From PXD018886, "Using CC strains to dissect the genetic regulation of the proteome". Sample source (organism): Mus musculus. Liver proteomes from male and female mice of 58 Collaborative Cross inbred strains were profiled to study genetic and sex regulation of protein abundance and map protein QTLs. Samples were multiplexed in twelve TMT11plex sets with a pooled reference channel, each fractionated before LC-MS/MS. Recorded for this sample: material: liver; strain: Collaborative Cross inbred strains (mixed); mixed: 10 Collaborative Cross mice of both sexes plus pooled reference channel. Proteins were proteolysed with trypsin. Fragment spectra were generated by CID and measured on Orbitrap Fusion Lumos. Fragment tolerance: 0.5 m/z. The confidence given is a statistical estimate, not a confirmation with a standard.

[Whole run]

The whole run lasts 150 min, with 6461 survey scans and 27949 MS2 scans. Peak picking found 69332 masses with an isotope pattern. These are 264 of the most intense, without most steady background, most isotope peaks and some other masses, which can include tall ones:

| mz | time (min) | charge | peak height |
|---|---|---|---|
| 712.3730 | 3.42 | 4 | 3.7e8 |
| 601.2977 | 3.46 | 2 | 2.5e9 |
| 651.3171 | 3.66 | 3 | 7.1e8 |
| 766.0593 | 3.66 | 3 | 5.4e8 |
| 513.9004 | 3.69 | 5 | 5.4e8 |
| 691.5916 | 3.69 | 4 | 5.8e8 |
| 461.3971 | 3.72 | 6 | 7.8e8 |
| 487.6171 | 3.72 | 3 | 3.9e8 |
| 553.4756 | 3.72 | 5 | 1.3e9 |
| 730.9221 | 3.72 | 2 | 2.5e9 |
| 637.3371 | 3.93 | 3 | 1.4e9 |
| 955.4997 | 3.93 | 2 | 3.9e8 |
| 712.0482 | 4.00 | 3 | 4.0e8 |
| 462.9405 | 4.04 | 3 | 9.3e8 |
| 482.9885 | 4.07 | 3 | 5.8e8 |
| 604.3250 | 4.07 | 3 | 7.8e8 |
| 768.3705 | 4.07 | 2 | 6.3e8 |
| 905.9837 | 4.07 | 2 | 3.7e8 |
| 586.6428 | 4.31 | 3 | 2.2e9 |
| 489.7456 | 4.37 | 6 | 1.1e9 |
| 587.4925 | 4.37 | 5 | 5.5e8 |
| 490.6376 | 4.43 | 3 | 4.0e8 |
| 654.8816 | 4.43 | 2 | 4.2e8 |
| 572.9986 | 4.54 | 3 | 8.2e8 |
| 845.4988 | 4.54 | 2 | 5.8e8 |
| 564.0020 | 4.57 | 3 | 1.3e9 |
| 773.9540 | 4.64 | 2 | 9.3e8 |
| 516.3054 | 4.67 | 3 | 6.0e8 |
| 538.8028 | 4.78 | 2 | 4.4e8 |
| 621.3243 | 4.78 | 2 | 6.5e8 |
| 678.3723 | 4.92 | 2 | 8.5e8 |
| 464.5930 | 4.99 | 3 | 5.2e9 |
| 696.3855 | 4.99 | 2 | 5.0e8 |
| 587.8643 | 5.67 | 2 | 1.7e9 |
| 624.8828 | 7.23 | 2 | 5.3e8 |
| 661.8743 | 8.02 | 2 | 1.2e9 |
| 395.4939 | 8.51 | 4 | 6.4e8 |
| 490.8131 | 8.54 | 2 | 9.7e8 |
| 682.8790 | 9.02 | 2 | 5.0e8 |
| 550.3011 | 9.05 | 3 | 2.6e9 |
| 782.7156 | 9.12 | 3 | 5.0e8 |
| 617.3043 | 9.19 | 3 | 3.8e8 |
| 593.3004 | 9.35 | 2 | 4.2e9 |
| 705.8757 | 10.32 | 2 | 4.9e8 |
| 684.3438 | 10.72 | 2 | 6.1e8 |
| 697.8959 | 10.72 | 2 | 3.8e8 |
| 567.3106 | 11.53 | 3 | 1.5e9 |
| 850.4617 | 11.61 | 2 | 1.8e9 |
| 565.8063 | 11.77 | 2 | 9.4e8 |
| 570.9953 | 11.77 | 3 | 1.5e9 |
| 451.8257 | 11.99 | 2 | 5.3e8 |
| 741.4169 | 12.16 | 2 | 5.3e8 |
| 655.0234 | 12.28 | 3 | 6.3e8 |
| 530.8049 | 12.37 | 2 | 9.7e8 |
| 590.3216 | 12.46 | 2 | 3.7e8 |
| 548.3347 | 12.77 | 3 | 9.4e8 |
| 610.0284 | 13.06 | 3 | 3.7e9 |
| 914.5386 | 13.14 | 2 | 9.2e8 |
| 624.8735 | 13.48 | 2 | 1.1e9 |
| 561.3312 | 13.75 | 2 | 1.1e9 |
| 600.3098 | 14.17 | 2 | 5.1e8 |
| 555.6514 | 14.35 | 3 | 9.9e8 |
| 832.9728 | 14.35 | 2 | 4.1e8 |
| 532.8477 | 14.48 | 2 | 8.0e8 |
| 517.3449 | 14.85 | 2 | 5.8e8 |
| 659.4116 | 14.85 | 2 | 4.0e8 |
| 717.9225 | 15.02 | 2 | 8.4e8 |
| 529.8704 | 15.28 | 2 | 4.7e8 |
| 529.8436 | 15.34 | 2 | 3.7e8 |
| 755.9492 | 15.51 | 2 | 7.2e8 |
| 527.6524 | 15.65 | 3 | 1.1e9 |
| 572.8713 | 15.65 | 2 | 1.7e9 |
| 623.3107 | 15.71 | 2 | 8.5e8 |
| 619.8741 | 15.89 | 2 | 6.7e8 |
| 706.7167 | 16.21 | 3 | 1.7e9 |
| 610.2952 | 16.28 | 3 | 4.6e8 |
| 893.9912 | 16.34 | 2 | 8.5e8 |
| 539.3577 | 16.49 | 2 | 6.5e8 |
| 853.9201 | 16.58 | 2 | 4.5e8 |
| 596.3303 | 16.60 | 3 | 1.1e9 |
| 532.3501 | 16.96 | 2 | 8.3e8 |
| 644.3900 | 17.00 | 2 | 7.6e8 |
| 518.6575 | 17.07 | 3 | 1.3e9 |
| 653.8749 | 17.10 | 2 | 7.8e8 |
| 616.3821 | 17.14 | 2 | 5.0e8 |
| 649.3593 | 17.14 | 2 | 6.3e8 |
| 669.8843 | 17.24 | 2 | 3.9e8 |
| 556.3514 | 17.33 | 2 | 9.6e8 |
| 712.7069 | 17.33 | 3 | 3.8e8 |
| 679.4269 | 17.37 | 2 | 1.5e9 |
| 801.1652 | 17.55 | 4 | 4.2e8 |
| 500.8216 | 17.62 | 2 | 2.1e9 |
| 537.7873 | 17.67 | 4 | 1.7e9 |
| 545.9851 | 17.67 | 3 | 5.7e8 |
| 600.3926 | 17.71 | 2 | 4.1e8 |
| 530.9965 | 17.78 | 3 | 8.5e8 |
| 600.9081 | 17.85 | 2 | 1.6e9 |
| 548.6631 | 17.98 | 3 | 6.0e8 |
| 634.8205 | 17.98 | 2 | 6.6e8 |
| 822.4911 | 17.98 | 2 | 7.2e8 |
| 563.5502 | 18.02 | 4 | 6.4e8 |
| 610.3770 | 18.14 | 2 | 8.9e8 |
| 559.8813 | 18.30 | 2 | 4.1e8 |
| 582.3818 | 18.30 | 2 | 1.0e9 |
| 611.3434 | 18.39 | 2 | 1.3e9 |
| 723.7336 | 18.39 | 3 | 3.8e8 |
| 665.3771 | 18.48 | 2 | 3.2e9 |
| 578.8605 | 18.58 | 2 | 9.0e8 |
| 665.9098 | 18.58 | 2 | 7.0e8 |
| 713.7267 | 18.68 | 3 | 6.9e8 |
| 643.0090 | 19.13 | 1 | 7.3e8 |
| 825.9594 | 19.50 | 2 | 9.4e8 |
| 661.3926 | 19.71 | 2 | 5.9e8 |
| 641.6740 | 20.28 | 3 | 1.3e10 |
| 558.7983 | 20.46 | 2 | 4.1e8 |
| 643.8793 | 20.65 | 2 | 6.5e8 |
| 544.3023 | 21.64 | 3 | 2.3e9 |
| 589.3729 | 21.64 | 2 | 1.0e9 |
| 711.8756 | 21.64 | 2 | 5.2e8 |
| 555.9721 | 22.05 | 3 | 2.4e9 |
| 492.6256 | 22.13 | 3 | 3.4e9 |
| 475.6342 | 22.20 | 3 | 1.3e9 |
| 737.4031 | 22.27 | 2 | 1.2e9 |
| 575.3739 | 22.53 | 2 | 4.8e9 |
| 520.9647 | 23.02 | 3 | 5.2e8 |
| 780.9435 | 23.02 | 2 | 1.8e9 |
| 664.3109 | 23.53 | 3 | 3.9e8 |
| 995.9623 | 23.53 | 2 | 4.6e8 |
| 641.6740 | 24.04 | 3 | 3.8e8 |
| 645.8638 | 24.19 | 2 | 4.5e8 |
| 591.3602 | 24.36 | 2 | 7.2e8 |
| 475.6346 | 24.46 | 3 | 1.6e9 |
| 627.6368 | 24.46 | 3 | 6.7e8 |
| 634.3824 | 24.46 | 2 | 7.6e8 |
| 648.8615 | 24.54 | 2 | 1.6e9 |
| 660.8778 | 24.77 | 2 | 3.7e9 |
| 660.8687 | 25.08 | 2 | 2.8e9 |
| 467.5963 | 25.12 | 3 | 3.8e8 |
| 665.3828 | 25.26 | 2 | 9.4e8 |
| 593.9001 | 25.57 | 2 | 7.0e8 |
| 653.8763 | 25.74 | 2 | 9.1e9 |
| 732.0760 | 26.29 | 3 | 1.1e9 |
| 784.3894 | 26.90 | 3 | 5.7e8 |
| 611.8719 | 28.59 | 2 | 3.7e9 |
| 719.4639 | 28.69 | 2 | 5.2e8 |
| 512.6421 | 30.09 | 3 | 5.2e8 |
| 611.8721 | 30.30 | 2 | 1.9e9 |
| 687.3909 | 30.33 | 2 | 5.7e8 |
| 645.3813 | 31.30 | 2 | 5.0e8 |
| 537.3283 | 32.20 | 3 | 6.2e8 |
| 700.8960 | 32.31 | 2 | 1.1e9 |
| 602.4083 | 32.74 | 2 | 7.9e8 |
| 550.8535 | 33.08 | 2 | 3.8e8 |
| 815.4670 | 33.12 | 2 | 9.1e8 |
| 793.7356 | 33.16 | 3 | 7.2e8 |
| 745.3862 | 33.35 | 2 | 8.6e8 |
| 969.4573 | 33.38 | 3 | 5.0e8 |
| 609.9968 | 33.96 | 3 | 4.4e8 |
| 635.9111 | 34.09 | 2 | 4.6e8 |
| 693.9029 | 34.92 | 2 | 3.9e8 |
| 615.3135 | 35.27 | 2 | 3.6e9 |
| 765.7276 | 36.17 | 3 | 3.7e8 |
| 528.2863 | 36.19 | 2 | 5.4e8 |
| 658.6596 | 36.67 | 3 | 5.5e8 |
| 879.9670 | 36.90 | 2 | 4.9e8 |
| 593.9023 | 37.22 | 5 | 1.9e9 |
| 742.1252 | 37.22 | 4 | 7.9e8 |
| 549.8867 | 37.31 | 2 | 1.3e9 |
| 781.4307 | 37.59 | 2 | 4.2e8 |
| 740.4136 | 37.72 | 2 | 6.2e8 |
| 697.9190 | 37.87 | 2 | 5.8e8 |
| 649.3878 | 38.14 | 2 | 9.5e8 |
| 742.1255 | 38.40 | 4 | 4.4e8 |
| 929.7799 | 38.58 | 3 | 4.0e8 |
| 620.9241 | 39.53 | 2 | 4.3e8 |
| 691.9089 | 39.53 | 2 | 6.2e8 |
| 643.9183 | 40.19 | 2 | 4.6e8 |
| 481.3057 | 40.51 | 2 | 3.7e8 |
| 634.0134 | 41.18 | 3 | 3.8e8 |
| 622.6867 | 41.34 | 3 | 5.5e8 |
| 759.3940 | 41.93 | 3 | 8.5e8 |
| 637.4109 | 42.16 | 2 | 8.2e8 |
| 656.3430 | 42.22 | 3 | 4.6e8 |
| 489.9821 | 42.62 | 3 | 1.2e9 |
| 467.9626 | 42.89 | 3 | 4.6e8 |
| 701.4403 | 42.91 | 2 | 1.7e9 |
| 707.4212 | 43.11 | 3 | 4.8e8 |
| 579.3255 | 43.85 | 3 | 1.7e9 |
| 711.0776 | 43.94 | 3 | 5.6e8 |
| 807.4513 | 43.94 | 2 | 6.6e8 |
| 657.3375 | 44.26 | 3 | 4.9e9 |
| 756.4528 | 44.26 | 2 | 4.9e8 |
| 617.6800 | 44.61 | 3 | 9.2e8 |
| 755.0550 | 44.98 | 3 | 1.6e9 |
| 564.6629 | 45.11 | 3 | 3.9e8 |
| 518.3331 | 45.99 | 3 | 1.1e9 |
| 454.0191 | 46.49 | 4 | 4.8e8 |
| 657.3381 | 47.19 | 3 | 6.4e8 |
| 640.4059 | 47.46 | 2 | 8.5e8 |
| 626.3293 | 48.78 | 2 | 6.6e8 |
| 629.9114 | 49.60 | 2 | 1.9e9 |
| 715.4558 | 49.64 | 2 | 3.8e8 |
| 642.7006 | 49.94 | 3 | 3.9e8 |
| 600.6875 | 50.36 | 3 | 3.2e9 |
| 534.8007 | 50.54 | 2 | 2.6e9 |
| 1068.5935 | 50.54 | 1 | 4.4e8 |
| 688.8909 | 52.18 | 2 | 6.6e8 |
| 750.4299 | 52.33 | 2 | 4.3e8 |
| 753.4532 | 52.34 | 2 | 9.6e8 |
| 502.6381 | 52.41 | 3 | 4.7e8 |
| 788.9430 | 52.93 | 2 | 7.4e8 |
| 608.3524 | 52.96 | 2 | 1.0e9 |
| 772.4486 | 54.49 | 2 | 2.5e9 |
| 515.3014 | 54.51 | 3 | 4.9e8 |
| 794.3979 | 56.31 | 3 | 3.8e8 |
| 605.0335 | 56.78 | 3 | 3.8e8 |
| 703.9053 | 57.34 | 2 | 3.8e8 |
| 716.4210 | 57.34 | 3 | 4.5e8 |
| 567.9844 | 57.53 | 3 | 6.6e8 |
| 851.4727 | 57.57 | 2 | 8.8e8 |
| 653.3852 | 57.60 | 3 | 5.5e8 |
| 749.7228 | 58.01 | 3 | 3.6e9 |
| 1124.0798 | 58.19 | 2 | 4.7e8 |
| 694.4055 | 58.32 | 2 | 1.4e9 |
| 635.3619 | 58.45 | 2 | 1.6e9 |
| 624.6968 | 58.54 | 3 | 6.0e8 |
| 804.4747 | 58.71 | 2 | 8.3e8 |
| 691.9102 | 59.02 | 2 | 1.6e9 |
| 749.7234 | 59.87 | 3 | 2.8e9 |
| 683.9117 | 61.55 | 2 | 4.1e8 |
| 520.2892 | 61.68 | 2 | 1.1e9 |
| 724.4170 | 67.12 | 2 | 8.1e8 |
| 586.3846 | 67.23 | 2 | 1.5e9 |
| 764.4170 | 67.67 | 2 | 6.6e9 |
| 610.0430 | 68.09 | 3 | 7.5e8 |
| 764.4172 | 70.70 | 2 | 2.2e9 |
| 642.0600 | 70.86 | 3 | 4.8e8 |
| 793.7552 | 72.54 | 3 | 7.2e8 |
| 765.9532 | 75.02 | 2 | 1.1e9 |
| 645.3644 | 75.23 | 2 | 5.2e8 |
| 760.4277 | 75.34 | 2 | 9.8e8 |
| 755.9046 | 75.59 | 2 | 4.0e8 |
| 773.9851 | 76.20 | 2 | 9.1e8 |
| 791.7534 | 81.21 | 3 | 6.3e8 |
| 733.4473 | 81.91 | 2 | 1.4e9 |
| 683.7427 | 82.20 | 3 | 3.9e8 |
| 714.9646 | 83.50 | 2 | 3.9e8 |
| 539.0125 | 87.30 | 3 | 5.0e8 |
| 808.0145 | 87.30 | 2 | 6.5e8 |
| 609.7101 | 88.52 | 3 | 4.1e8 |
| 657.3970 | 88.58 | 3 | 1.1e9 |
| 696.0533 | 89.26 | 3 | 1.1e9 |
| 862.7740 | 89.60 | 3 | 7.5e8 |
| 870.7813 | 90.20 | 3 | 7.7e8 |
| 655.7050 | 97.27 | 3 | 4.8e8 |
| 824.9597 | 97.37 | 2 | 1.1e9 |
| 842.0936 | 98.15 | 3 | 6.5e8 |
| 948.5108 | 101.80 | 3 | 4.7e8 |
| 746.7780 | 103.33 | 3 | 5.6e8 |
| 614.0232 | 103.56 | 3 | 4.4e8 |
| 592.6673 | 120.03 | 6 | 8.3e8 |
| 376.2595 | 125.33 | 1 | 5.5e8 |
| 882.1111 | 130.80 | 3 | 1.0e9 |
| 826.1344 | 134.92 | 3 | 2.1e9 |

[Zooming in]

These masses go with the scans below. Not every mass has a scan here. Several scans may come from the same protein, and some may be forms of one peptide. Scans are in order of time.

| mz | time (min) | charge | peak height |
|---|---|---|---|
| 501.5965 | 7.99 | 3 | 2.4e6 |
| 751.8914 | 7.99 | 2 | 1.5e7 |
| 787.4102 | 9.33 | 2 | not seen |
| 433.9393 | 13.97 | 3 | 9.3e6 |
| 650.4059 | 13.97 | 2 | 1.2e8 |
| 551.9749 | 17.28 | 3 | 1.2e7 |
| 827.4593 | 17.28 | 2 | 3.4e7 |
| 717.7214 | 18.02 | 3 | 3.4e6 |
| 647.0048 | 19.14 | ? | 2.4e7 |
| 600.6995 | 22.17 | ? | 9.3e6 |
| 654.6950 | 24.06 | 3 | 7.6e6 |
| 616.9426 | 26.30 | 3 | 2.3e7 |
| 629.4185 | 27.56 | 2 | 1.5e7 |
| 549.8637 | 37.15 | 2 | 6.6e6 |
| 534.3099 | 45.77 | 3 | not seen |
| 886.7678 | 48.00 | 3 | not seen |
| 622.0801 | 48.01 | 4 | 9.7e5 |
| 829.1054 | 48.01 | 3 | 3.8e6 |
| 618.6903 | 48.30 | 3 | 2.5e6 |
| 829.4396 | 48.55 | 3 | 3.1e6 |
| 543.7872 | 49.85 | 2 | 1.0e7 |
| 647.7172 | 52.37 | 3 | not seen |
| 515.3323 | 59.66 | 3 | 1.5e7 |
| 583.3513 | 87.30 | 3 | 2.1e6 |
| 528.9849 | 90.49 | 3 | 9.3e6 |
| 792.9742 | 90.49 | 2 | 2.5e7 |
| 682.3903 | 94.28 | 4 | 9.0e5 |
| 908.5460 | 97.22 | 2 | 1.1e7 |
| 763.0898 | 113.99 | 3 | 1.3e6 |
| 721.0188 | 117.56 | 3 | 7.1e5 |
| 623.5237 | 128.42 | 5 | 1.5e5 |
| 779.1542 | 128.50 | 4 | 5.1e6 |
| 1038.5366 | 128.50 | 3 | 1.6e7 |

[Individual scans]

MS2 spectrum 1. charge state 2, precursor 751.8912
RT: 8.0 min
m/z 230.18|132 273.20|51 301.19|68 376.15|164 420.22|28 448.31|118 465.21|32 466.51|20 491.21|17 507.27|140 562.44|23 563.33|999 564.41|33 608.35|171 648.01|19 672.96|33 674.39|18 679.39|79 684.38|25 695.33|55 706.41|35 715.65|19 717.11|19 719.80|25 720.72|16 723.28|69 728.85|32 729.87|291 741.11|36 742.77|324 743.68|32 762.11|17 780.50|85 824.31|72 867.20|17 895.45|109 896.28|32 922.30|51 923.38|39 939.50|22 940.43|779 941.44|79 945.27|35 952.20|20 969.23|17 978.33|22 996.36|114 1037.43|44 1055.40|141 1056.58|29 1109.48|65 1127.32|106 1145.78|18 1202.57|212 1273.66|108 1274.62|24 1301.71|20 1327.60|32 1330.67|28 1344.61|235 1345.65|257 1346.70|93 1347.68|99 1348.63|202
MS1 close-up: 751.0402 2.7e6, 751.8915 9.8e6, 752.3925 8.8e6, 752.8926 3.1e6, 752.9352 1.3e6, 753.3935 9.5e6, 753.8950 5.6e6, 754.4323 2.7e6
First choice: [TMT6plex]-AFDC[Carbamidomethyl]TATMK[TMT6plex]
Conf.: 99%
Assigned peaks: 273.20 -> a1; 301.19 -> b1; 376.15 -> y1; 420.22 -> a2; 448.31 -> b2; 507.27 -> y2; 563.33 -> b3; 564.41 -> b3 13C; 608.35 -> y3; 679.39 -> y4; 695.33 -> a4; 723.28 -> b4; 742.77 -> p-H2O++; 780.50 -> y5; 824.31 -> b5; 895.45 -> b6; 896.28 -> b6 13C; 922.30 -> y6-H2O; 940.43 -> y6; 941.44 -> y6 13C; 978.33 -> b7-H2O; 996.36 -> b7; 1037.43 -> y7-H2O; 1055.40 -> y7; 1056.58 -> y7 13C; 1109.48 -> b8-H2O; 1127.32 -> b8; 1202.57 -> y8

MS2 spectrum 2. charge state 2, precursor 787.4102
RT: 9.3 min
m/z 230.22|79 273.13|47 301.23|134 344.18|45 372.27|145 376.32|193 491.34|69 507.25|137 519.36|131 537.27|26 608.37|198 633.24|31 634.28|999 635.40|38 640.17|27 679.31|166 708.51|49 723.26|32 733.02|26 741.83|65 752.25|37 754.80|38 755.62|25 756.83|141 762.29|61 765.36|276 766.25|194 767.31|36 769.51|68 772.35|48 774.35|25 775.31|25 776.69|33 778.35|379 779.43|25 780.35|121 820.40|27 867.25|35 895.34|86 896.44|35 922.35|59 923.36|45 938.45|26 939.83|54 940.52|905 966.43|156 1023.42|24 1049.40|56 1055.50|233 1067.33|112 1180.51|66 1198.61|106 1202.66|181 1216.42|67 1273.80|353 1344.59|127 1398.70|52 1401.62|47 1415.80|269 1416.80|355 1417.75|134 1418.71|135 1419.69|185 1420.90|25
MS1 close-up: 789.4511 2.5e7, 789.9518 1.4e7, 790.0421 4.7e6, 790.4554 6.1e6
Against scan 1, this peptide measures about 71.04 Da heavier. Recurring here: scan 1's y1, y2, y3, y4, y5, y6, y7 and y8. Moved by the same mass: that scan's b2 to 519.36 (b3 here), b3 to 634.28 (b4 here), b5 to 895.34 (b6 here), b6 to 966.43 (b7 here), b8 to 1198.61 (b9 here).
First choice: [TMT6plex]-AAFDC[Carbamidomethyl]TATMK[TMT6plex]
Conf.: 99%
Assigned peaks: 273.13 -> a1; 301.23 -> b1; 344.18 -> a2; 372.27 -> b2; 376.32 -> y1; 491.34 -> a3; 507.25 -> y2; 519.36 -> b3; 608.37 -> y3; 634.28 -> b4; 635.40 -> b4 13C; 679.31 -> y4; 778.35 -> p-H2O++; 780.35 -> y5; 895.34 -> b6; 896.44 -> b6 13C; 938.45 -> a7; 940.52 -> y6; 966.43 -> b7; 1049.40 -> b8-H2O; 1055.50 -> y7; 1180.51 -> b9-H2O; 1198.61 -> b9; 1202.66 -> y8; 1273.80 -> y9

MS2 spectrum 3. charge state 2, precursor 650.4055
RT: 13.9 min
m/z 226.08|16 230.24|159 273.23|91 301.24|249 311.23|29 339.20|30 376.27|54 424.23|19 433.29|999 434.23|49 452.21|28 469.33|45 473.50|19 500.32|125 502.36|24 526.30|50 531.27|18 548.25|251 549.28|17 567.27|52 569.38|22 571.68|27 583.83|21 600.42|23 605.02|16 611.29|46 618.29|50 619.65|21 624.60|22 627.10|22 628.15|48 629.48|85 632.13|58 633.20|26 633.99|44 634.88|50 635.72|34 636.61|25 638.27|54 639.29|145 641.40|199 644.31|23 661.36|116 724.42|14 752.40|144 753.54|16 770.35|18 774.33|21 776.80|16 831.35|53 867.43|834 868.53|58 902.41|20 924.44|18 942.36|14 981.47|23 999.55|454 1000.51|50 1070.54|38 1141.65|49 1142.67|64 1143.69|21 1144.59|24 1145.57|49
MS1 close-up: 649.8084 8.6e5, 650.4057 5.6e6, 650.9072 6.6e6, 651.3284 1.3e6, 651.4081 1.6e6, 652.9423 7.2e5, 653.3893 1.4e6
First choice: [TMT6plex]-APAGILN[Deamidated]GK[TMT6plex]
Conf.: 99%
Assigned peaks: 273.23 -> a1; 301.24 -> b1; 376.27 -> y1; 433.29 -> y2; 434.23 -> y2 13C; 469.33 -> b3; 500.32 -> y8++; 526.30 -> b4; 548.25 -> y3; 549.28 -> y3 13C; 639.29 -> b5; 641.40 -> p-H2O++; 644.31 -> y4-NH3; 661.36 -> y4; 752.40 -> b6; 753.54 -> b6 13C; 867.43 -> b7; 868.53 -> b7 13C; 924.44 -> b8; 999.55 -> y8; 1000.51 -> y8 13C

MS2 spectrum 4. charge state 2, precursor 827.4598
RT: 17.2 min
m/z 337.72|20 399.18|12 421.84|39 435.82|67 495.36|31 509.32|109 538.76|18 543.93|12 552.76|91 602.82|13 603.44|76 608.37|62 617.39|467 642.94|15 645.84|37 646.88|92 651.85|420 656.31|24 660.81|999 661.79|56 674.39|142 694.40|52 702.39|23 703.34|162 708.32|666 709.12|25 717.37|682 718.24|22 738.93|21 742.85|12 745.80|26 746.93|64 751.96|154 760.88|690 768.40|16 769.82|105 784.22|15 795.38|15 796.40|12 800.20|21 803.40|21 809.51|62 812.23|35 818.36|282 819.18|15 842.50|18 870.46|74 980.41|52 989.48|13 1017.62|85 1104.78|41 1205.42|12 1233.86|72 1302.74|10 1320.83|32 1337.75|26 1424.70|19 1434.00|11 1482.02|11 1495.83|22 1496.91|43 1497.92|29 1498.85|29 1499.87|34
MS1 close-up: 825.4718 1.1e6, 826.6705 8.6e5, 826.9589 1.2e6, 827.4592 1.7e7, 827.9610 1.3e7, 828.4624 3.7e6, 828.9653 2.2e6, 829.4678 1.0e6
First choice: [TMT6plex]-SK[TMT6plex]PVFSESLSD
Conf.: 99%
Assigned peaks: 509.32 -> b5++; 552.76 -> b6++; 617.39 -> b7++; 651.85 -> b8-H2O++; 656.31 -> b2-H2O; 660.81 -> b8++; 674.39 -> b2; 717.37 -> b9++; 751.96 -> b10-H2O++; 760.88 -> b10++; 818.36 -> p-H2O++; 870.46 -> b4; 980.41 -> y9; 1017.62 -> b5; 1104.78 -> b6; 1302.74 -> b8-H2O; 1320.83 -> b8; 1337.75 -> y10

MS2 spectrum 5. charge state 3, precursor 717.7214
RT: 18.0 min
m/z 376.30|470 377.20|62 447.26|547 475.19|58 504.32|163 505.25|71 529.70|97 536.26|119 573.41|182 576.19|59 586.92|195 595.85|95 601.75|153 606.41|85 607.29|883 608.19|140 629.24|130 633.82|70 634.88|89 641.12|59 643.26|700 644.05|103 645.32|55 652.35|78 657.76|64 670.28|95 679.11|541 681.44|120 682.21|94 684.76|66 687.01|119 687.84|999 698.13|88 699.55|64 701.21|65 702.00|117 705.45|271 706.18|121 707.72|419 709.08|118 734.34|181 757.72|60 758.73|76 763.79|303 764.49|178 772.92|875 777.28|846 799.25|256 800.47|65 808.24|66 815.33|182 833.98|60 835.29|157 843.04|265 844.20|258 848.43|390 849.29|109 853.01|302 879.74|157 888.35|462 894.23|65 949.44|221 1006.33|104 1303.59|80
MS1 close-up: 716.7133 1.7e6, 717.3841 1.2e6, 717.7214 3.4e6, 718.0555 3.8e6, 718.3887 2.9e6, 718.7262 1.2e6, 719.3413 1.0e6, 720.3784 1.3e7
First choice: [TMT6plex]-SASTSATNGPSLAGLC[Carbamidomethyl]AK[TMT6plex]
Conf.: 99%
Assigned peaks: 376.30 -> y1; 377.20 -> y1 13C; 447.26 -> y2; 475.19 -> b3; 573.41 -> y9++; 576.19 -> b4; 586.92 -> b11-H2O++; 595.85 -> b11++; 601.75 -> y10++; 607.29 -> y3; 608.19 -> y3 13C; 643.26 -> b12-H2O++; 645.32 -> b5-H2O; 652.35 -> b12++; 687.84 -> b13++; 734.34 -> b6; 763.79 -> b15-H2O++; 772.92 -> b15++; 777.28 -> y5; 835.29 -> b7; 848.43 -> y6; 849.29 -> y6 13C; 853.01 -> b16++; 888.35 -> b17++; 949.44 -> b8; 1006.33 -> b9; 1303.59 -> b12

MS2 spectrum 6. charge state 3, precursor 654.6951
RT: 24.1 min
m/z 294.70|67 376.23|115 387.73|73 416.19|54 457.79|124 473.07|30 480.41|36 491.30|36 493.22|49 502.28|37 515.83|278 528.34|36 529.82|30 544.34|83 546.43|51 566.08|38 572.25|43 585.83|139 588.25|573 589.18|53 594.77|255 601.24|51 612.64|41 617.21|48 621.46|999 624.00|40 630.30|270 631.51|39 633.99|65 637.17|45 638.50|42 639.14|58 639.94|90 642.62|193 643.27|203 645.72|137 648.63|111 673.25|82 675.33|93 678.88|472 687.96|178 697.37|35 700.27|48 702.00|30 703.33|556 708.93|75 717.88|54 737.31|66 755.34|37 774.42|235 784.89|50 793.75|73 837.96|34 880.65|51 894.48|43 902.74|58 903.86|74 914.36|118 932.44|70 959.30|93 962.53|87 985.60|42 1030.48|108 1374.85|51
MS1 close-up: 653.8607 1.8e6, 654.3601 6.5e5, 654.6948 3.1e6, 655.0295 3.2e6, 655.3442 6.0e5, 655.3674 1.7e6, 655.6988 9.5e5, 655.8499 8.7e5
First choice: [TMT6plex]-GAGLFVGQAGTADPDK[TMT6plex]
Conf.: 99%
Assigned peaks: 294.70 -> y3++; 376.23 -> y1; 480.41 -> b8++; 491.30 -> y2; 493.22 -> y8-H2O++; 502.28 -> y8++; 515.83 -> b9++; 528.34 -> b4; 544.34 -> b10++; 585.83 -> b11-H2O++ or y10-H2O++; 588.25 -> y3; 589.18 -> y3 13C; 594.77 -> y10++ or b11++; 621.46 -> b12-H2O++; 630.30 -> b12++; 648.63 -> p-H2O+++; 675.33 -> b5; 678.88 -> b13-H2O++; 687.96 -> b13++; 703.33 -> y4; 717.88 -> y12++; 774.42 -> b6 or y5; 784.89 -> b15-H2O++; 914.36 -> y7-H2O; 932.44 -> y7; 1030.48 -> b9

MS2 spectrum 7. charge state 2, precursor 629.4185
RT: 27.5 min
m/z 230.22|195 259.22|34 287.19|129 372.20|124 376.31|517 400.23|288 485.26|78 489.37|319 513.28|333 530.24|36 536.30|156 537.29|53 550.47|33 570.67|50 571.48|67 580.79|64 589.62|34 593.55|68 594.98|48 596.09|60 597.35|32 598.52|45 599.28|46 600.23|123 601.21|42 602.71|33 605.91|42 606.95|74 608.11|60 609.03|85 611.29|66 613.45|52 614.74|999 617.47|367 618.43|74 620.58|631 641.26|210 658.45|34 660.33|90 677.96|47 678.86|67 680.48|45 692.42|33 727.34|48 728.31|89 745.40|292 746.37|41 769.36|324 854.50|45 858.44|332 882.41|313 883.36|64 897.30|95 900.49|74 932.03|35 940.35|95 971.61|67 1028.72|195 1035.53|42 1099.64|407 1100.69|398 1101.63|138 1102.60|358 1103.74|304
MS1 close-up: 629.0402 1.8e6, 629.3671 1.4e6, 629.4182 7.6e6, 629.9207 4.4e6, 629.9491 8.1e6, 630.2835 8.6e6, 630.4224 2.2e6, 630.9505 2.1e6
First choice: [TMT6plex]-GLLQQIK[TMT6plex]
Conf.: 99%
Assigned peaks: 259.22 -> a1; 287.19 -> b1; 372.20 -> a2; 376.31 -> y1; 400.23 -> b2; 485.26 -> a3; 489.37 -> y2; 513.28 -> b3; 599.28 -> y3-H2O; 600.23 -> y3-NH3; 601.21 -> y3-NH3 13C; 613.45 -> a4; 617.47 -> y3; 618.43 -> y3 13C; 620.58 -> p-H2O++; 641.26 -> b4; 728.31 -> y4-NH3; 745.40 -> y4; 746.37 -> y4 13C; 769.36 -> b5; 854.50 -> a6; 858.44 -> y5; 882.41 -> b6; 883.36 -> b6 13C; 971.61 -> y6

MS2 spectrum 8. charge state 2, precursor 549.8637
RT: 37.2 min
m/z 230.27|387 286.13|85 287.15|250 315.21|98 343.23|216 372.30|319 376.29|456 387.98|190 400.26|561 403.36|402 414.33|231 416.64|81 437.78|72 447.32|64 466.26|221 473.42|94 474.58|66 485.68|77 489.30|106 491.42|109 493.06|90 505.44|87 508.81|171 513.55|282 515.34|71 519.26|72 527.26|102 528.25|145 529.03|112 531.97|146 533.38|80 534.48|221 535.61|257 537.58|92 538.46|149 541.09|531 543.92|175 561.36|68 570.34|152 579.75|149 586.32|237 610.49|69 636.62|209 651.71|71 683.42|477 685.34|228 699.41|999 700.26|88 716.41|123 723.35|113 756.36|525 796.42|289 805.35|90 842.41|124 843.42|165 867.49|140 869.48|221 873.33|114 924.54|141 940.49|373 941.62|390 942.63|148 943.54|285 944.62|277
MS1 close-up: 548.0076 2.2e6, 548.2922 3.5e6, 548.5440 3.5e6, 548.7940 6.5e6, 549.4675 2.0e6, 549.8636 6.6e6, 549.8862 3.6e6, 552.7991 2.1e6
First choice: [TMT6plex]-LAVGLIAGR
Conf.: 99%
Assigned peaks: 286.13 -> y3-NH3; 315.21 -> a1; 343.23 -> b1; 414.33 -> b2; 541.09 -> p-H2O++; 570.34 -> b4; 586.32 -> y6; 683.42 -> b5; 685.34 -> y7; 756.36 -> y8; 796.42 -> b6; 867.49 -> b7; 924.54 -> b8

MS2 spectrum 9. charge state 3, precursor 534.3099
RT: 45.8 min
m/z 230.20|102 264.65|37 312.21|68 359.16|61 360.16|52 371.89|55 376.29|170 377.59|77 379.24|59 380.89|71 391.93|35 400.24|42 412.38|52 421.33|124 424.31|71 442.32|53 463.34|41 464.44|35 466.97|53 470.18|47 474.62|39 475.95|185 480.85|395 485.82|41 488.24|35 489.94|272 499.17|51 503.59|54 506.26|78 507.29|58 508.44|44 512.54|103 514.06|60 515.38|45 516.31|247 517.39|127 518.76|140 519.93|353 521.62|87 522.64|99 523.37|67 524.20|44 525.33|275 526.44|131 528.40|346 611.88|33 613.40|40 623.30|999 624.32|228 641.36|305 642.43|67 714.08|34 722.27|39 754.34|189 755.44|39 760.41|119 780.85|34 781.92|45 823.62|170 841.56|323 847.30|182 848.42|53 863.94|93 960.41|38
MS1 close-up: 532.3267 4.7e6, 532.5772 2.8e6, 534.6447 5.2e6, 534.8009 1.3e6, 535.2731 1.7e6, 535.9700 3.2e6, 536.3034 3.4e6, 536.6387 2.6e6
First choice: [TMT6plex]-AVQIISHPFFGR
Conf.: 99%
Assigned peaks: 379.24 -> y3; 380.89 -> y6++; 400.24 -> b2; 421.33 -> b6++; 424.31 -> y7++; 480.85 -> y8++; 489.94 -> b7++; 611.88 -> b9++; 623.30 -> y5; 624.32 -> y5 13C; 641.36 -> b4; 642.43 -> b4 13C; 714.08 -> b11++; 754.34 -> b5; 755.44 -> b5 13C; 760.41 -> y6; 823.62 -> b6-H2O; 841.56 -> b6; 847.30 -> y7; 848.42 -> y7 13C; 960.41 -> y8

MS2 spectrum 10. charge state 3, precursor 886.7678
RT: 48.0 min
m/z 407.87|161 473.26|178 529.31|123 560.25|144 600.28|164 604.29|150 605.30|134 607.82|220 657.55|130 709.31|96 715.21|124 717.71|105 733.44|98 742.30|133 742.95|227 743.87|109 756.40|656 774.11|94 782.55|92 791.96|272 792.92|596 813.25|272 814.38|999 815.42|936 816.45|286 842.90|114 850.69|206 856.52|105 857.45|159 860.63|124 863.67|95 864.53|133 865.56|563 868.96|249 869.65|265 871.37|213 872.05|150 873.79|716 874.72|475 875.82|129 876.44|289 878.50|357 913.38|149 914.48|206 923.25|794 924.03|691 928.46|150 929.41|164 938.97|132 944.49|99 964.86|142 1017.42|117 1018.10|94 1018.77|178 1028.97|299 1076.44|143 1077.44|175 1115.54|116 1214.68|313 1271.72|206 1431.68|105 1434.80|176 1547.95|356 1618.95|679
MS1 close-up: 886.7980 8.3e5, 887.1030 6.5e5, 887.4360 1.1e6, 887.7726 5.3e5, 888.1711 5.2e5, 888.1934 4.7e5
First choice: unidentified

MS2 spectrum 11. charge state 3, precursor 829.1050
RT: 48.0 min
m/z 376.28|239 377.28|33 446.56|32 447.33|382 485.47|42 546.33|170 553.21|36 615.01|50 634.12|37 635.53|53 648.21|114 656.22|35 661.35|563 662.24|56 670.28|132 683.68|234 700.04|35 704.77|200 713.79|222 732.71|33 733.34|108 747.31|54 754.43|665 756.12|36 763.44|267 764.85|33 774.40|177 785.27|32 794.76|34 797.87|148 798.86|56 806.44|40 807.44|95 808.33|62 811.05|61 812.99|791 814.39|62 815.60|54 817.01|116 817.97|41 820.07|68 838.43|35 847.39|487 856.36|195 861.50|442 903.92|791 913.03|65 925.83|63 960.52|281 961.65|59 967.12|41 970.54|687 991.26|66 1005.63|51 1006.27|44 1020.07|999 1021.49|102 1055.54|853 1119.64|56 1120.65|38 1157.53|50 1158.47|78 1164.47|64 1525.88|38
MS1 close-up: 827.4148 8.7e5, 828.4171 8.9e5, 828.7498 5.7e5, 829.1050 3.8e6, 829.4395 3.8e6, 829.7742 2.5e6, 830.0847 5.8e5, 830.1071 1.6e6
First choice: [TMT6plex]-AHDWVEEDQSVVSIDVAK[TMT6plex]
Conf.: 99%
Assigned peaks: 376.28 -> y1; 377.28 -> y1 13C; 447.33 -> y2; 546.33 -> y3; 553.21 -> b3; 661.35 -> y4; 662.24 -> y4 13C; 670.28 -> b9++; 704.77 -> b10-H2O++; 713.79 -> b10++; 754.43 -> b11-H2O++; 763.44 -> b11++; 774.40 -> y5; 812.99 -> b12++; 838.43 -> b5; 847.39 -> b13-H2O++; 856.36 -> b13++; 861.50 -> y6; 903.92 -> b14-H2O++; 913.03 -> b14++; 960.52 -> y7; 961.65 -> y7 13C; 967.12 -> y15++; 970.54 -> b15++; 1020.07 -> b16++; 1055.54 -> b17++

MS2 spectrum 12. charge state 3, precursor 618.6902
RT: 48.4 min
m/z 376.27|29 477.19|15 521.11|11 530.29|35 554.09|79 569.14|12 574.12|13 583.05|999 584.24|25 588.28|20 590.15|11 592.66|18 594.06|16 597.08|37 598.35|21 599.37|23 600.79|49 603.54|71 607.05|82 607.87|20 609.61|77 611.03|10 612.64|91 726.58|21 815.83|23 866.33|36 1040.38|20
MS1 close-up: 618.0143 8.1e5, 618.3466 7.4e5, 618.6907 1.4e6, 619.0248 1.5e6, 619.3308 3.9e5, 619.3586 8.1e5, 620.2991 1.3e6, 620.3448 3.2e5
First choice: not identified

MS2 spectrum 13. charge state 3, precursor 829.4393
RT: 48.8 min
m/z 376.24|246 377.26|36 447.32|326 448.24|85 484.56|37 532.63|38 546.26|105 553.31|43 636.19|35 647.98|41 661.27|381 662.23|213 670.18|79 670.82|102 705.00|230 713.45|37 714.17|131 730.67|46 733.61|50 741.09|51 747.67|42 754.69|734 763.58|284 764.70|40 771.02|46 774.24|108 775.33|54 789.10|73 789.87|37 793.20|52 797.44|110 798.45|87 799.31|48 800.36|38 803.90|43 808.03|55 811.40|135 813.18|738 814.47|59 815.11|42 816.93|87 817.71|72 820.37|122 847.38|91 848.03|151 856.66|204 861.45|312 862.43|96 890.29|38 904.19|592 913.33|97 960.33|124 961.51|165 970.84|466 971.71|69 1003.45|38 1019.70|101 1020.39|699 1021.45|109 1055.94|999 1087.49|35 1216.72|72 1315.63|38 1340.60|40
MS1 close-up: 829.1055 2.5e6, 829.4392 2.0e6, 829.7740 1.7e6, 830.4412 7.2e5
First choice: [TMT6plex]-AHDWVEEDQSVVSIDVAK[TMT6plex] via the M+1 peak
Conf.: 75%
Alternatives: [TMT6plex]-AHDWVEEDQ[Deamidated]SVVSIDVAK[TMT6plex], probability 20%
A deamidated peptide is hard to tell from a heavier isotope of the unmodified one.
Assigned peaks (top candidate): 376.24 -> y1; 377.26 -> y1 13C; 447.32 -> y2; 448.24 -> y2 13C; 546.26 -> y3; 553.31 -> b3; 661.27 -> y4; 662.23 -> y4 13C; 670.18 -> b9++; 705.00 -> b10-H2O++; 714.17 -> b10++; 763.58 -> b11++; 774.24 -> y5; 775.33 -> y5 13C; 803.90 -> b12-H2O++; 813.18 -> b12++; 820.37 -> b5-H2O; 847.38 -> b13-H2O++; 856.66 -> b13++; 861.45 -> y6; 862.43 -> y6 13C; 913.33 -> b14++; 960.33 -> y7; 961.51 -> b15-H2O++; 970.84 -> b15++; 1020.39 -> b16++; 1055.94 -> b17++

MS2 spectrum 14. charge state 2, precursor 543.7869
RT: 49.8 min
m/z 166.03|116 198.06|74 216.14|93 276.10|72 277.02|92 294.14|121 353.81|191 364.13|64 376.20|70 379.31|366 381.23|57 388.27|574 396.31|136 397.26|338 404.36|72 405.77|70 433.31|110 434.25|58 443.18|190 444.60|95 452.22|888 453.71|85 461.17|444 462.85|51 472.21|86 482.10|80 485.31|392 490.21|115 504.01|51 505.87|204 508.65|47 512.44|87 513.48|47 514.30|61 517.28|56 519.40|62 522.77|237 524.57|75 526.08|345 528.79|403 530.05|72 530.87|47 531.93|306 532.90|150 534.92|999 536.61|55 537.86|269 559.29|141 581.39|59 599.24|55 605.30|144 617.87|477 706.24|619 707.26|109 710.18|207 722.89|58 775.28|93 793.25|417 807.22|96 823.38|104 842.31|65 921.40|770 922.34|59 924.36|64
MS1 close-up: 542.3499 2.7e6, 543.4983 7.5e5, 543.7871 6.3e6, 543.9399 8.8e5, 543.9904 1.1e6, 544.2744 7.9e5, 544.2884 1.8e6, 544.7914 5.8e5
First choice: [TMT6plex]-FIDTSQF
Conf.: 99%
Assigned peaks: 166.03 -> y1; 276.10 -> y2-H2O; 277.02 -> y2-NH3; 294.14 -> y2; 364.13 -> y3-NH3; 381.23 -> y3; 472.21 -> b2-H2O; 482.10 -> y4; 490.21 -> b2; 534.92 -> p-H2O++; 605.30 -> b3; 706.24 -> b4; 707.26 -> b4 13C; 710.18 -> y6; 775.28 -> b5-H2O; 793.25 -> b5; 921.40 -> b6; 922.34 -> b6 13C

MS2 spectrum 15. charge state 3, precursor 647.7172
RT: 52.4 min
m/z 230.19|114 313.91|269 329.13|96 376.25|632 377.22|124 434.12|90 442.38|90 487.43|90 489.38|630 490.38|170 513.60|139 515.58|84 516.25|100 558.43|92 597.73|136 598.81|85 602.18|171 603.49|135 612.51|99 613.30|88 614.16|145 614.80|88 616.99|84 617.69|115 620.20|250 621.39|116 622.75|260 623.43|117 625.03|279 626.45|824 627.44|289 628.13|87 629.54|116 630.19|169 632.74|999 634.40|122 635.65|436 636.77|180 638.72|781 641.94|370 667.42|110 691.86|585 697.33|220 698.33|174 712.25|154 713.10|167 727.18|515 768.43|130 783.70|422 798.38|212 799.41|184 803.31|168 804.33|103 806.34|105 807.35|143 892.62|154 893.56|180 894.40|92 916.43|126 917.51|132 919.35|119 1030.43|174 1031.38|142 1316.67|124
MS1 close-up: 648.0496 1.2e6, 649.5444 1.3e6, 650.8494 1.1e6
First choice: [TMT6plex]-VIC[Carbamidomethyl]GSGLGGLTAHLK[TMT6plex]
Conf.: 99%
Assigned peaks: 329.13 -> b1; 376.25 -> y1; 377.22 -> y1 13C; 442.38 -> b2; 487.43 -> b8++; 489.38 -> y2; 490.38 -> y2 13C; 513.60 -> y8++; 515.58 -> b9++; 602.18 -> b3; 622.75 -> b11++; 626.45 -> y3; 627.44 -> y3 13C; 632.74 -> y11-H2O++; 697.33 -> y4; 727.18 -> b13++; 783.70 -> b14++; 798.38 -> y5; 803.31 -> b6; 804.33 -> b6 13C; 807.35 -> y14++; 893.56 -> y6-H2O; 894.40 -> y6-H2O 13C; 916.43 -> b7; 1030.43 -> b9; 1031.38 -> b9 13C

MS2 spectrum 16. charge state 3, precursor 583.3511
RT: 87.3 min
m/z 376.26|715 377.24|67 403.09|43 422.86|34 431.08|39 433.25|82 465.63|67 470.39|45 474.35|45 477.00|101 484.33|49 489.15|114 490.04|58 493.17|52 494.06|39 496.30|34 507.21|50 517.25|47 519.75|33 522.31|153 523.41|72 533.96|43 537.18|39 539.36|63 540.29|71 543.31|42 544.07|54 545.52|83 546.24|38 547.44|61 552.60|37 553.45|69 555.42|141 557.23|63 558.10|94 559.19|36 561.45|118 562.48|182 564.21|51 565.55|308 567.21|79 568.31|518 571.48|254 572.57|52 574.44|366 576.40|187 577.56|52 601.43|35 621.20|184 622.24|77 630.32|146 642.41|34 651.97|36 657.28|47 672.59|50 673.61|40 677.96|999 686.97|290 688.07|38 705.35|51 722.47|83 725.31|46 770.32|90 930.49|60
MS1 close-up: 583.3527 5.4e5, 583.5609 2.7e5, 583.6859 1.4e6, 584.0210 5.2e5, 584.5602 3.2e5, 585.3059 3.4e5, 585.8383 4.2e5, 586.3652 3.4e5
First choice: [TMT6plex]-VSQLLC[Carbamidomethyl]LESIK[TMT6plex]
Conf.: 99%
Assigned peaks: 376.26 -> y1; 377.24 -> y1 13C; 489.15 -> y2; 522.31 -> b7++; 576.40 -> y3; 577.56 -> y3 13C; 621.20 -> b9-H2O++; 630.32 -> b9++; 657.28 -> b4; 677.96 -> b10-H2O++; 686.97 -> b10++; 705.35 -> y4; 770.32 -> b5; 930.49 -> b6

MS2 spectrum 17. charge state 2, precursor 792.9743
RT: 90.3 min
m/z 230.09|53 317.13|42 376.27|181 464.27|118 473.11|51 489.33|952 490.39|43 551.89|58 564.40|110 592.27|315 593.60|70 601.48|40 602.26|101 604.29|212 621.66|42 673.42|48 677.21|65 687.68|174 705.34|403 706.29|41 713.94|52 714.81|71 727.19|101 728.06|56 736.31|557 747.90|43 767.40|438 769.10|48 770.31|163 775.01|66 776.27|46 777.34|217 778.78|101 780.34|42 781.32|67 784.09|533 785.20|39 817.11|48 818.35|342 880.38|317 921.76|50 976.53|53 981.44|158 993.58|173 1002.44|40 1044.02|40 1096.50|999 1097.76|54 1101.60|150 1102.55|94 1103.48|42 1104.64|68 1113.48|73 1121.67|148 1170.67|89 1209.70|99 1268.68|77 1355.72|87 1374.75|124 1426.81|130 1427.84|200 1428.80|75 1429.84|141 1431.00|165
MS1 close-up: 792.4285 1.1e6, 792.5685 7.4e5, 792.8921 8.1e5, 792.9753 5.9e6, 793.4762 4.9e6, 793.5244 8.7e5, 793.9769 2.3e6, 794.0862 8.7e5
First choice: [TMT6plex]-SFQLLYDLK[TMT6plex]
Conf.: 99%
Assigned peaks: 317.13 -> b1; 376.27 -> y1; 464.27 -> b2; 489.33 -> y2; 490.39 -> y2 13C; 564.40 -> a3; 592.27 -> b3; 604.29 -> y3; 705.34 -> b4; 706.29 -> b4 13C; 767.40 -> y4; 784.09 -> p-H2O++; 818.35 -> b5; 880.38 -> y5; 976.53 -> y6-NH3; 981.44 -> b6; 993.58 -> y6; 1096.50 -> b7; 1104.64 -> y7-NH3; 1121.67 -> y7; 1209.70 -> b8; 1268.68 -> y8

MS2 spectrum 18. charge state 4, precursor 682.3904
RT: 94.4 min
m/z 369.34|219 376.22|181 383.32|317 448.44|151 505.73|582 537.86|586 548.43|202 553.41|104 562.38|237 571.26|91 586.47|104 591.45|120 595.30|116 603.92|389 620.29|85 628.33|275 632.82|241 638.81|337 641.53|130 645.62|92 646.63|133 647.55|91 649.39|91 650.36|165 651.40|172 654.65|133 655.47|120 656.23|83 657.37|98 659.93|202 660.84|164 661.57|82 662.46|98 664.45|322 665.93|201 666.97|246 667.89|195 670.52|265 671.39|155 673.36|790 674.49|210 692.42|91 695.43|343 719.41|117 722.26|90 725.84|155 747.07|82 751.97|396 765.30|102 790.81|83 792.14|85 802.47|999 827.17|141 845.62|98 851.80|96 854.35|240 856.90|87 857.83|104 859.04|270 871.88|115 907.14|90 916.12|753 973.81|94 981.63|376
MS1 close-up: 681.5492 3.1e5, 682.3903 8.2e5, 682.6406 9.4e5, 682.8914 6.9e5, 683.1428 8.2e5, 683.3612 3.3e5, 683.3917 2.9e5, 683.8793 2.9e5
First choice: [TMT6plex]-NGGLGHMNITLLSDITK[TMT6plex]QISR
Conf.: 99%
Assigned peaks: 383.32 -> b6++ or b2-H2O; 505.73 -> b8++; 537.86 -> y7++; 562.38 -> b9++; 571.26 -> b4; 603.92 -> b10-H2O++; 628.33 -> b5; 638.81 -> y9++; 695.43 -> y10++; 725.84 -> b12++; 751.97 -> y11++; 765.30 -> b6; 802.47 -> y12++; 827.17 -> b14++; 859.04 -> y13++; 916.12 -> y14++; 981.63 -> y15++

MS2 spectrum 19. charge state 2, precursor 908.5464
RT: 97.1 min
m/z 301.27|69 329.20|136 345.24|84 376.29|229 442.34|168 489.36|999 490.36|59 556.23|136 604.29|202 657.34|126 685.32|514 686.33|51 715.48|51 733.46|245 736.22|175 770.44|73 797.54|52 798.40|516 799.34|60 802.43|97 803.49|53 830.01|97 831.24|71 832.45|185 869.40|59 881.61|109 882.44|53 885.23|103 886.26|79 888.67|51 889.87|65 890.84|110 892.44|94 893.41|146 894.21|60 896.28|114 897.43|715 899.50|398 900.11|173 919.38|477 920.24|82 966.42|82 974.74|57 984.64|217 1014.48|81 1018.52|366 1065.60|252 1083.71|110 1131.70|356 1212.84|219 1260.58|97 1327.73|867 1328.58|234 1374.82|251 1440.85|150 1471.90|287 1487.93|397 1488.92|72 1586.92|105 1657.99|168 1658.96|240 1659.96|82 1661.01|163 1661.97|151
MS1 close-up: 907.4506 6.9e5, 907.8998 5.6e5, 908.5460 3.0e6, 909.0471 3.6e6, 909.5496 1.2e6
First choice: [TMT6plex]-VLNELVSVEDLK[TMT6plex]
Conf.: 99%
Assigned peaks: 301.27 -> a1; 329.20 -> b1; 376.29 -> y1; 442.34 -> b2; 489.36 -> y2; 490.36 -> y2 13C; 556.23 -> b3; 604.29 -> y3; 657.34 -> a4; 685.32 -> b4; 686.33 -> b4 13C; 715.48 -> y4-H2O; 733.46 -> y4; 770.44 -> a5; 798.40 -> b5; 799.34 -> b5 13C; 832.45 -> y5; 897.43 -> b6; 899.50 -> p-H2O++; 919.38 -> y6; 920.24 -> y6 13C; 984.64 -> b7; 1018.52 -> y7; 1065.60 -> b8-H2O; 1083.71 -> b8; 1131.70 -> y8; 1212.84 -> b9; 1260.58 -> y9; 1327.73 -> b10; 1328.58 -> b10 13C; 1374.82 -> y10; 1440.85 -> b11; 1487.93 -> y11; 1488.92 -> y11 13C

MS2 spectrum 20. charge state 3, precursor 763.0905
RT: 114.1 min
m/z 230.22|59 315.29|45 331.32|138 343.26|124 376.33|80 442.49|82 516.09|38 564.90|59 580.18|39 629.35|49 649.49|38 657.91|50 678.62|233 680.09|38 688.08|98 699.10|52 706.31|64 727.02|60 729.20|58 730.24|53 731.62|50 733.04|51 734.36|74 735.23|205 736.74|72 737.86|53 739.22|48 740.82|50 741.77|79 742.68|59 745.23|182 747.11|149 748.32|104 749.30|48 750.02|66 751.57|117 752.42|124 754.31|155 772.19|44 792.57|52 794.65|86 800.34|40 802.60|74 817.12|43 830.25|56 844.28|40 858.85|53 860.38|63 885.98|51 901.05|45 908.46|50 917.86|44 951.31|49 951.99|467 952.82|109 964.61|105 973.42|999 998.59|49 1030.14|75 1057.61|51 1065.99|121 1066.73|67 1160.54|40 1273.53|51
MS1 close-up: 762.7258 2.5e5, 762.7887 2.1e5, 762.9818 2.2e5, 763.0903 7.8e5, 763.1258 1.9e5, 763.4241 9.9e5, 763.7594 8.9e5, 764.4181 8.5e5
First choice: [TMT6plex]-IPASMTAEELTLEILDRR
Conf.: 90%
Assigned peaks: 315.29 -> a1; 331.32 -> y2; 343.26 -> b1; 564.90 -> y9++; 629.35 -> y10++; 678.62 -> b11-H2O++; 735.23 -> b12-H2O++; 973.42 -> y17++; 998.59 -> y8-NH3

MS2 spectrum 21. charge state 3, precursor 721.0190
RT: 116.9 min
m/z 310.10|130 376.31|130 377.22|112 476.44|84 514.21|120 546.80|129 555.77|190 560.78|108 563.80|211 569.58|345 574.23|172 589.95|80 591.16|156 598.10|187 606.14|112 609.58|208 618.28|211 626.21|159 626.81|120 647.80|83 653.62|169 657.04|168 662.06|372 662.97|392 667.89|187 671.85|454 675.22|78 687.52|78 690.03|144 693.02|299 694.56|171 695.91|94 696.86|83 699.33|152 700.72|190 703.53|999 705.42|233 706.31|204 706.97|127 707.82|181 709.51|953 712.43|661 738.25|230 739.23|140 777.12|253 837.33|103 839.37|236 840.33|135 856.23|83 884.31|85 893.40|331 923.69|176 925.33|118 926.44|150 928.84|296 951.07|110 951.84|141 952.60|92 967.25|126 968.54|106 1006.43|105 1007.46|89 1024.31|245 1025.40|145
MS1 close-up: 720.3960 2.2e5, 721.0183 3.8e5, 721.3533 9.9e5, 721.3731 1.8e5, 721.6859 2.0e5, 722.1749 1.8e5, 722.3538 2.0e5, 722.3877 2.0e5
First choice: [TMT6plex]-LFSMENWGGATFDVAMR
Conf.: 99%
Assigned peaks: 574.23 -> y5-NH3; 591.16 -> y5; 626.21 -> b9++; 662.06 -> b10++; 662.97 -> y12++; 703.53 -> b11-H2O++; 712.43 -> b11++; 738.25 -> y6; 739.23 -> y6 13C; 837.33 -> b5; 839.37 -> y7; 840.33 -> y7 13C; 893.40 -> b14++; 967.25 -> y9; 1024.31 -> y10; 1025.40 -> y10 13C

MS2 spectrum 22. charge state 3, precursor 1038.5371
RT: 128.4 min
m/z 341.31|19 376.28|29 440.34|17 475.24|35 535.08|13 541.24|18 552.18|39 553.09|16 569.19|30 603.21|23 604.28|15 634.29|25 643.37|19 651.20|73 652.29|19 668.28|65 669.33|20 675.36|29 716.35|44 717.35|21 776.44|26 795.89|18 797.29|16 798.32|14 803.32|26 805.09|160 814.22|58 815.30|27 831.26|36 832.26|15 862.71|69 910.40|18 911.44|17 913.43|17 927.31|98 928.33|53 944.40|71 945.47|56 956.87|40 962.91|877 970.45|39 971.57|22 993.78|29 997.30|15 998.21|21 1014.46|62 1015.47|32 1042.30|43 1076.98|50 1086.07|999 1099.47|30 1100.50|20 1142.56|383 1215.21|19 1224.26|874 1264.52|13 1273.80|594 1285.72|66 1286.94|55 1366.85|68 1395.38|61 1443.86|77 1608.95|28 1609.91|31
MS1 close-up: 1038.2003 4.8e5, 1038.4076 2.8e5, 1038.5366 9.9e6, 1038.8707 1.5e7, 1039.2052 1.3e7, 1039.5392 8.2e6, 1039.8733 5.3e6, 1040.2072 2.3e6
First choice: NNPGWVYISPFDDPLIWEGHTSLVK[TMT6plex]
Conf.: 99%
Assigned peaks: 376.28 -> y1; 475.24 -> y2; 552.18 -> b5-NH3; 553.09 -> b5-NH3 13C; 569.19 -> b5; 651.20 -> b6-NH3; 652.29 -> b6-NH3 13C; 668.28 -> b6; 669.33 -> b6 13C; 675.36 -> y4; 776.44 -> y5; 803.32 -> a7; 805.09 -> y12++; 831.26 -> b7; 832.26 -> b7 13C; 862.71 -> y13++; 927.31 -> b8-NH3; 928.33 -> b8-NH3 13C; 944.40 -> b8; 962.91 -> y23+++; 970.45 -> y7; 971.57 -> y7 13C; 993.78 -> y15++; 1014.46 -> b9-NH3; 1015.47 -> b9-NH3 13C; 1042.30 -> y16++; 1099.47 -> y8; 1100.50 -> y8 13C; 1142.56 -> y18++; 1285.72 -> y9; 1608.95 -> y12; 1609.91 -> y12 13C

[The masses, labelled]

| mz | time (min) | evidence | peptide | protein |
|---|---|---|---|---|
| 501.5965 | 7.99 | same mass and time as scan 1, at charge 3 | [TMT6plex]-AFDC[Carbamidomethyl]TATMK[TMT6plex] | Pc |
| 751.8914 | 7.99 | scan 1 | [TMT6plex]-AFDC[Carbamidomethyl]TATMK[TMT6plex] | Pc |
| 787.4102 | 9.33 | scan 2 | [TMT6plex]-AAFDC[Carbamidomethyl]TATMK[TMT6plex] | Pc |
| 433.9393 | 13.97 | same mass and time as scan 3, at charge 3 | [TMT6plex]-APAGILN[Deamidated]GK[TMT6plex] | Mthfd1 |
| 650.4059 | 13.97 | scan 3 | [TMT6plex]-APAGILN[Deamidated]GK[TMT6plex] | Mthfd1 |
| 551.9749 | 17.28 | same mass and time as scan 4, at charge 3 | [TMT6plex]-SK[TMT6plex]PVFSESLSD | Timm8a1 |
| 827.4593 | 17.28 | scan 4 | [TMT6plex]-SK[TMT6plex]PVFSESLSD | Timm8a1 |
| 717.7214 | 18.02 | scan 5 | [TMT6plex]-SASTSATNGPSLAGLC[Carbamidomethyl]AK[TMT6plex] | Helz2 |
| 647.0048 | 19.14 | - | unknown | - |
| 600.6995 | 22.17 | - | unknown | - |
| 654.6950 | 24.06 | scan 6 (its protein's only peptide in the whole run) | [TMT6plex]-GAGLFVGQAGTADPDK[TMT6plex] | Col18a1 (rests on one peptide) |
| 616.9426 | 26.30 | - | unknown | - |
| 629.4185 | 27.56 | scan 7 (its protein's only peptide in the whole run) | [TMT6plex]-GLLQQIK[TMT6plex] | Mgat1 (rests on one peptide) |
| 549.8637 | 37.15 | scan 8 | [TMT6plex]-LAVGLIAGR | Helz2 |
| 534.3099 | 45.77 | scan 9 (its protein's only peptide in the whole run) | [TMT6plex]-AVQIISHPFFGR | Edem3 (rests on one peptide) |
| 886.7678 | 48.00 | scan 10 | unknown | - |
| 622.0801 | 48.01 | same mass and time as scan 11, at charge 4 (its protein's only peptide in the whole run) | [TMT6plex]-AHDWVEEDQSVVSIDVAK[TMT6plex] | Fam114a1 (rests on one peptide) |
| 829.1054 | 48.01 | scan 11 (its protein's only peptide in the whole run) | [TMT6plex]-AHDWVEEDQSVVSIDVAK[TMT6plex] | Fam114a1 (rests on one peptide) |
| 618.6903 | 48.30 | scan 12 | unknown | - |
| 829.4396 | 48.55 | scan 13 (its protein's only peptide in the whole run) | [TMT6plex]-AHDWVEEDQSVVSIDVAK[TMT6plex] via the M+1 peak (uncertain) | Fam114a1 (rests on one peptide) |
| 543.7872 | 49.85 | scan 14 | [TMT6plex]-FIDTSQF | Timm8a1 (or a close relative) |
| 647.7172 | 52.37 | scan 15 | [TMT6plex]-VIC[Carbamidomethyl]GSGLGGLTAHLK[TMT6plex] | Pnp |
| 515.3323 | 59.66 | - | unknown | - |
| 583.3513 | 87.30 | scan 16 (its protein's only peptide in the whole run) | [TMT6plex]-VSQLLC[Carbamidomethyl]LESIK[TMT6plex] | Arl6 (rests on one peptide) |
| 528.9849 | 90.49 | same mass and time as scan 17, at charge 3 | [TMT6plex]-SFQLLYDLK[TMT6plex] | Mthfd1 |
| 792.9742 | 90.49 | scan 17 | [TMT6plex]-SFQLLYDLK[TMT6plex] | Mthfd1 |
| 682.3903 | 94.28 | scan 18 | [TMT6plex]-NGGLGHMNITLLSDITK[TMT6plex]QISR | Prdx3 |
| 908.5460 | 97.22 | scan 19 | [TMT6plex]-VLNELVSVEDLK[TMT6plex] | Fis1 |
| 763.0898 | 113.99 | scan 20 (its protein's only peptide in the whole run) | [TMT6plex]-IPASMTAEELTLEILDRR | Arap1 (rests on one peptide) |
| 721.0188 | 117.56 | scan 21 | [TMT6plex]-LFSMENWGGATFDVAMR | Pc |
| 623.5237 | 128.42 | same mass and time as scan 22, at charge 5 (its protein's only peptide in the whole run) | NNPGWVYISPFDDPLIWEGHTSLVK[TMT6plex] | Sds (rests on one peptide) |
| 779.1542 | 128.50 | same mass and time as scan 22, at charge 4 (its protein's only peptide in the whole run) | NNPGWVYISPFDDPLIWEGHTSLVK[TMT6plex] | Sds (rests on one peptide) |
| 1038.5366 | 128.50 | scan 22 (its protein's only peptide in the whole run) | NNPGWVYISPFDDPLIWEGHTSLVK[TMT6plex] | Sds (rests on one peptide) |

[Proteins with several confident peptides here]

- Scans 1, 2 and 21: 3 peptides of Pyruvate carboxylase, mitochondrial (Pc, Q05920). These scans cover residues 601-617 and 846-855 of its 1178 residues.
- Scans 3 and 17: 2 peptides of C-1-tetrahydrofolate synthase, cytoplasmic (Mthfd1, Q922D8). These scans cover residues 2-10 and 811-819 of its 935 residues.
- Scans 4 and 14: 2 peptides of Mitochondrial import inner membrane translocase subunit Tim8 A (Timm8a1, Q9WVA2). These scans cover residues 70-76 and 87-97 of its 97 residues. 1 of the peptides could also come from a close relative.
- Scans 5 and 8: 2 peptides of 3'-5' exoribonuclease HELZ2 (Helz2, E9QAM5). These scans cover residues 10-27 and 767-775 of its 2947 residues.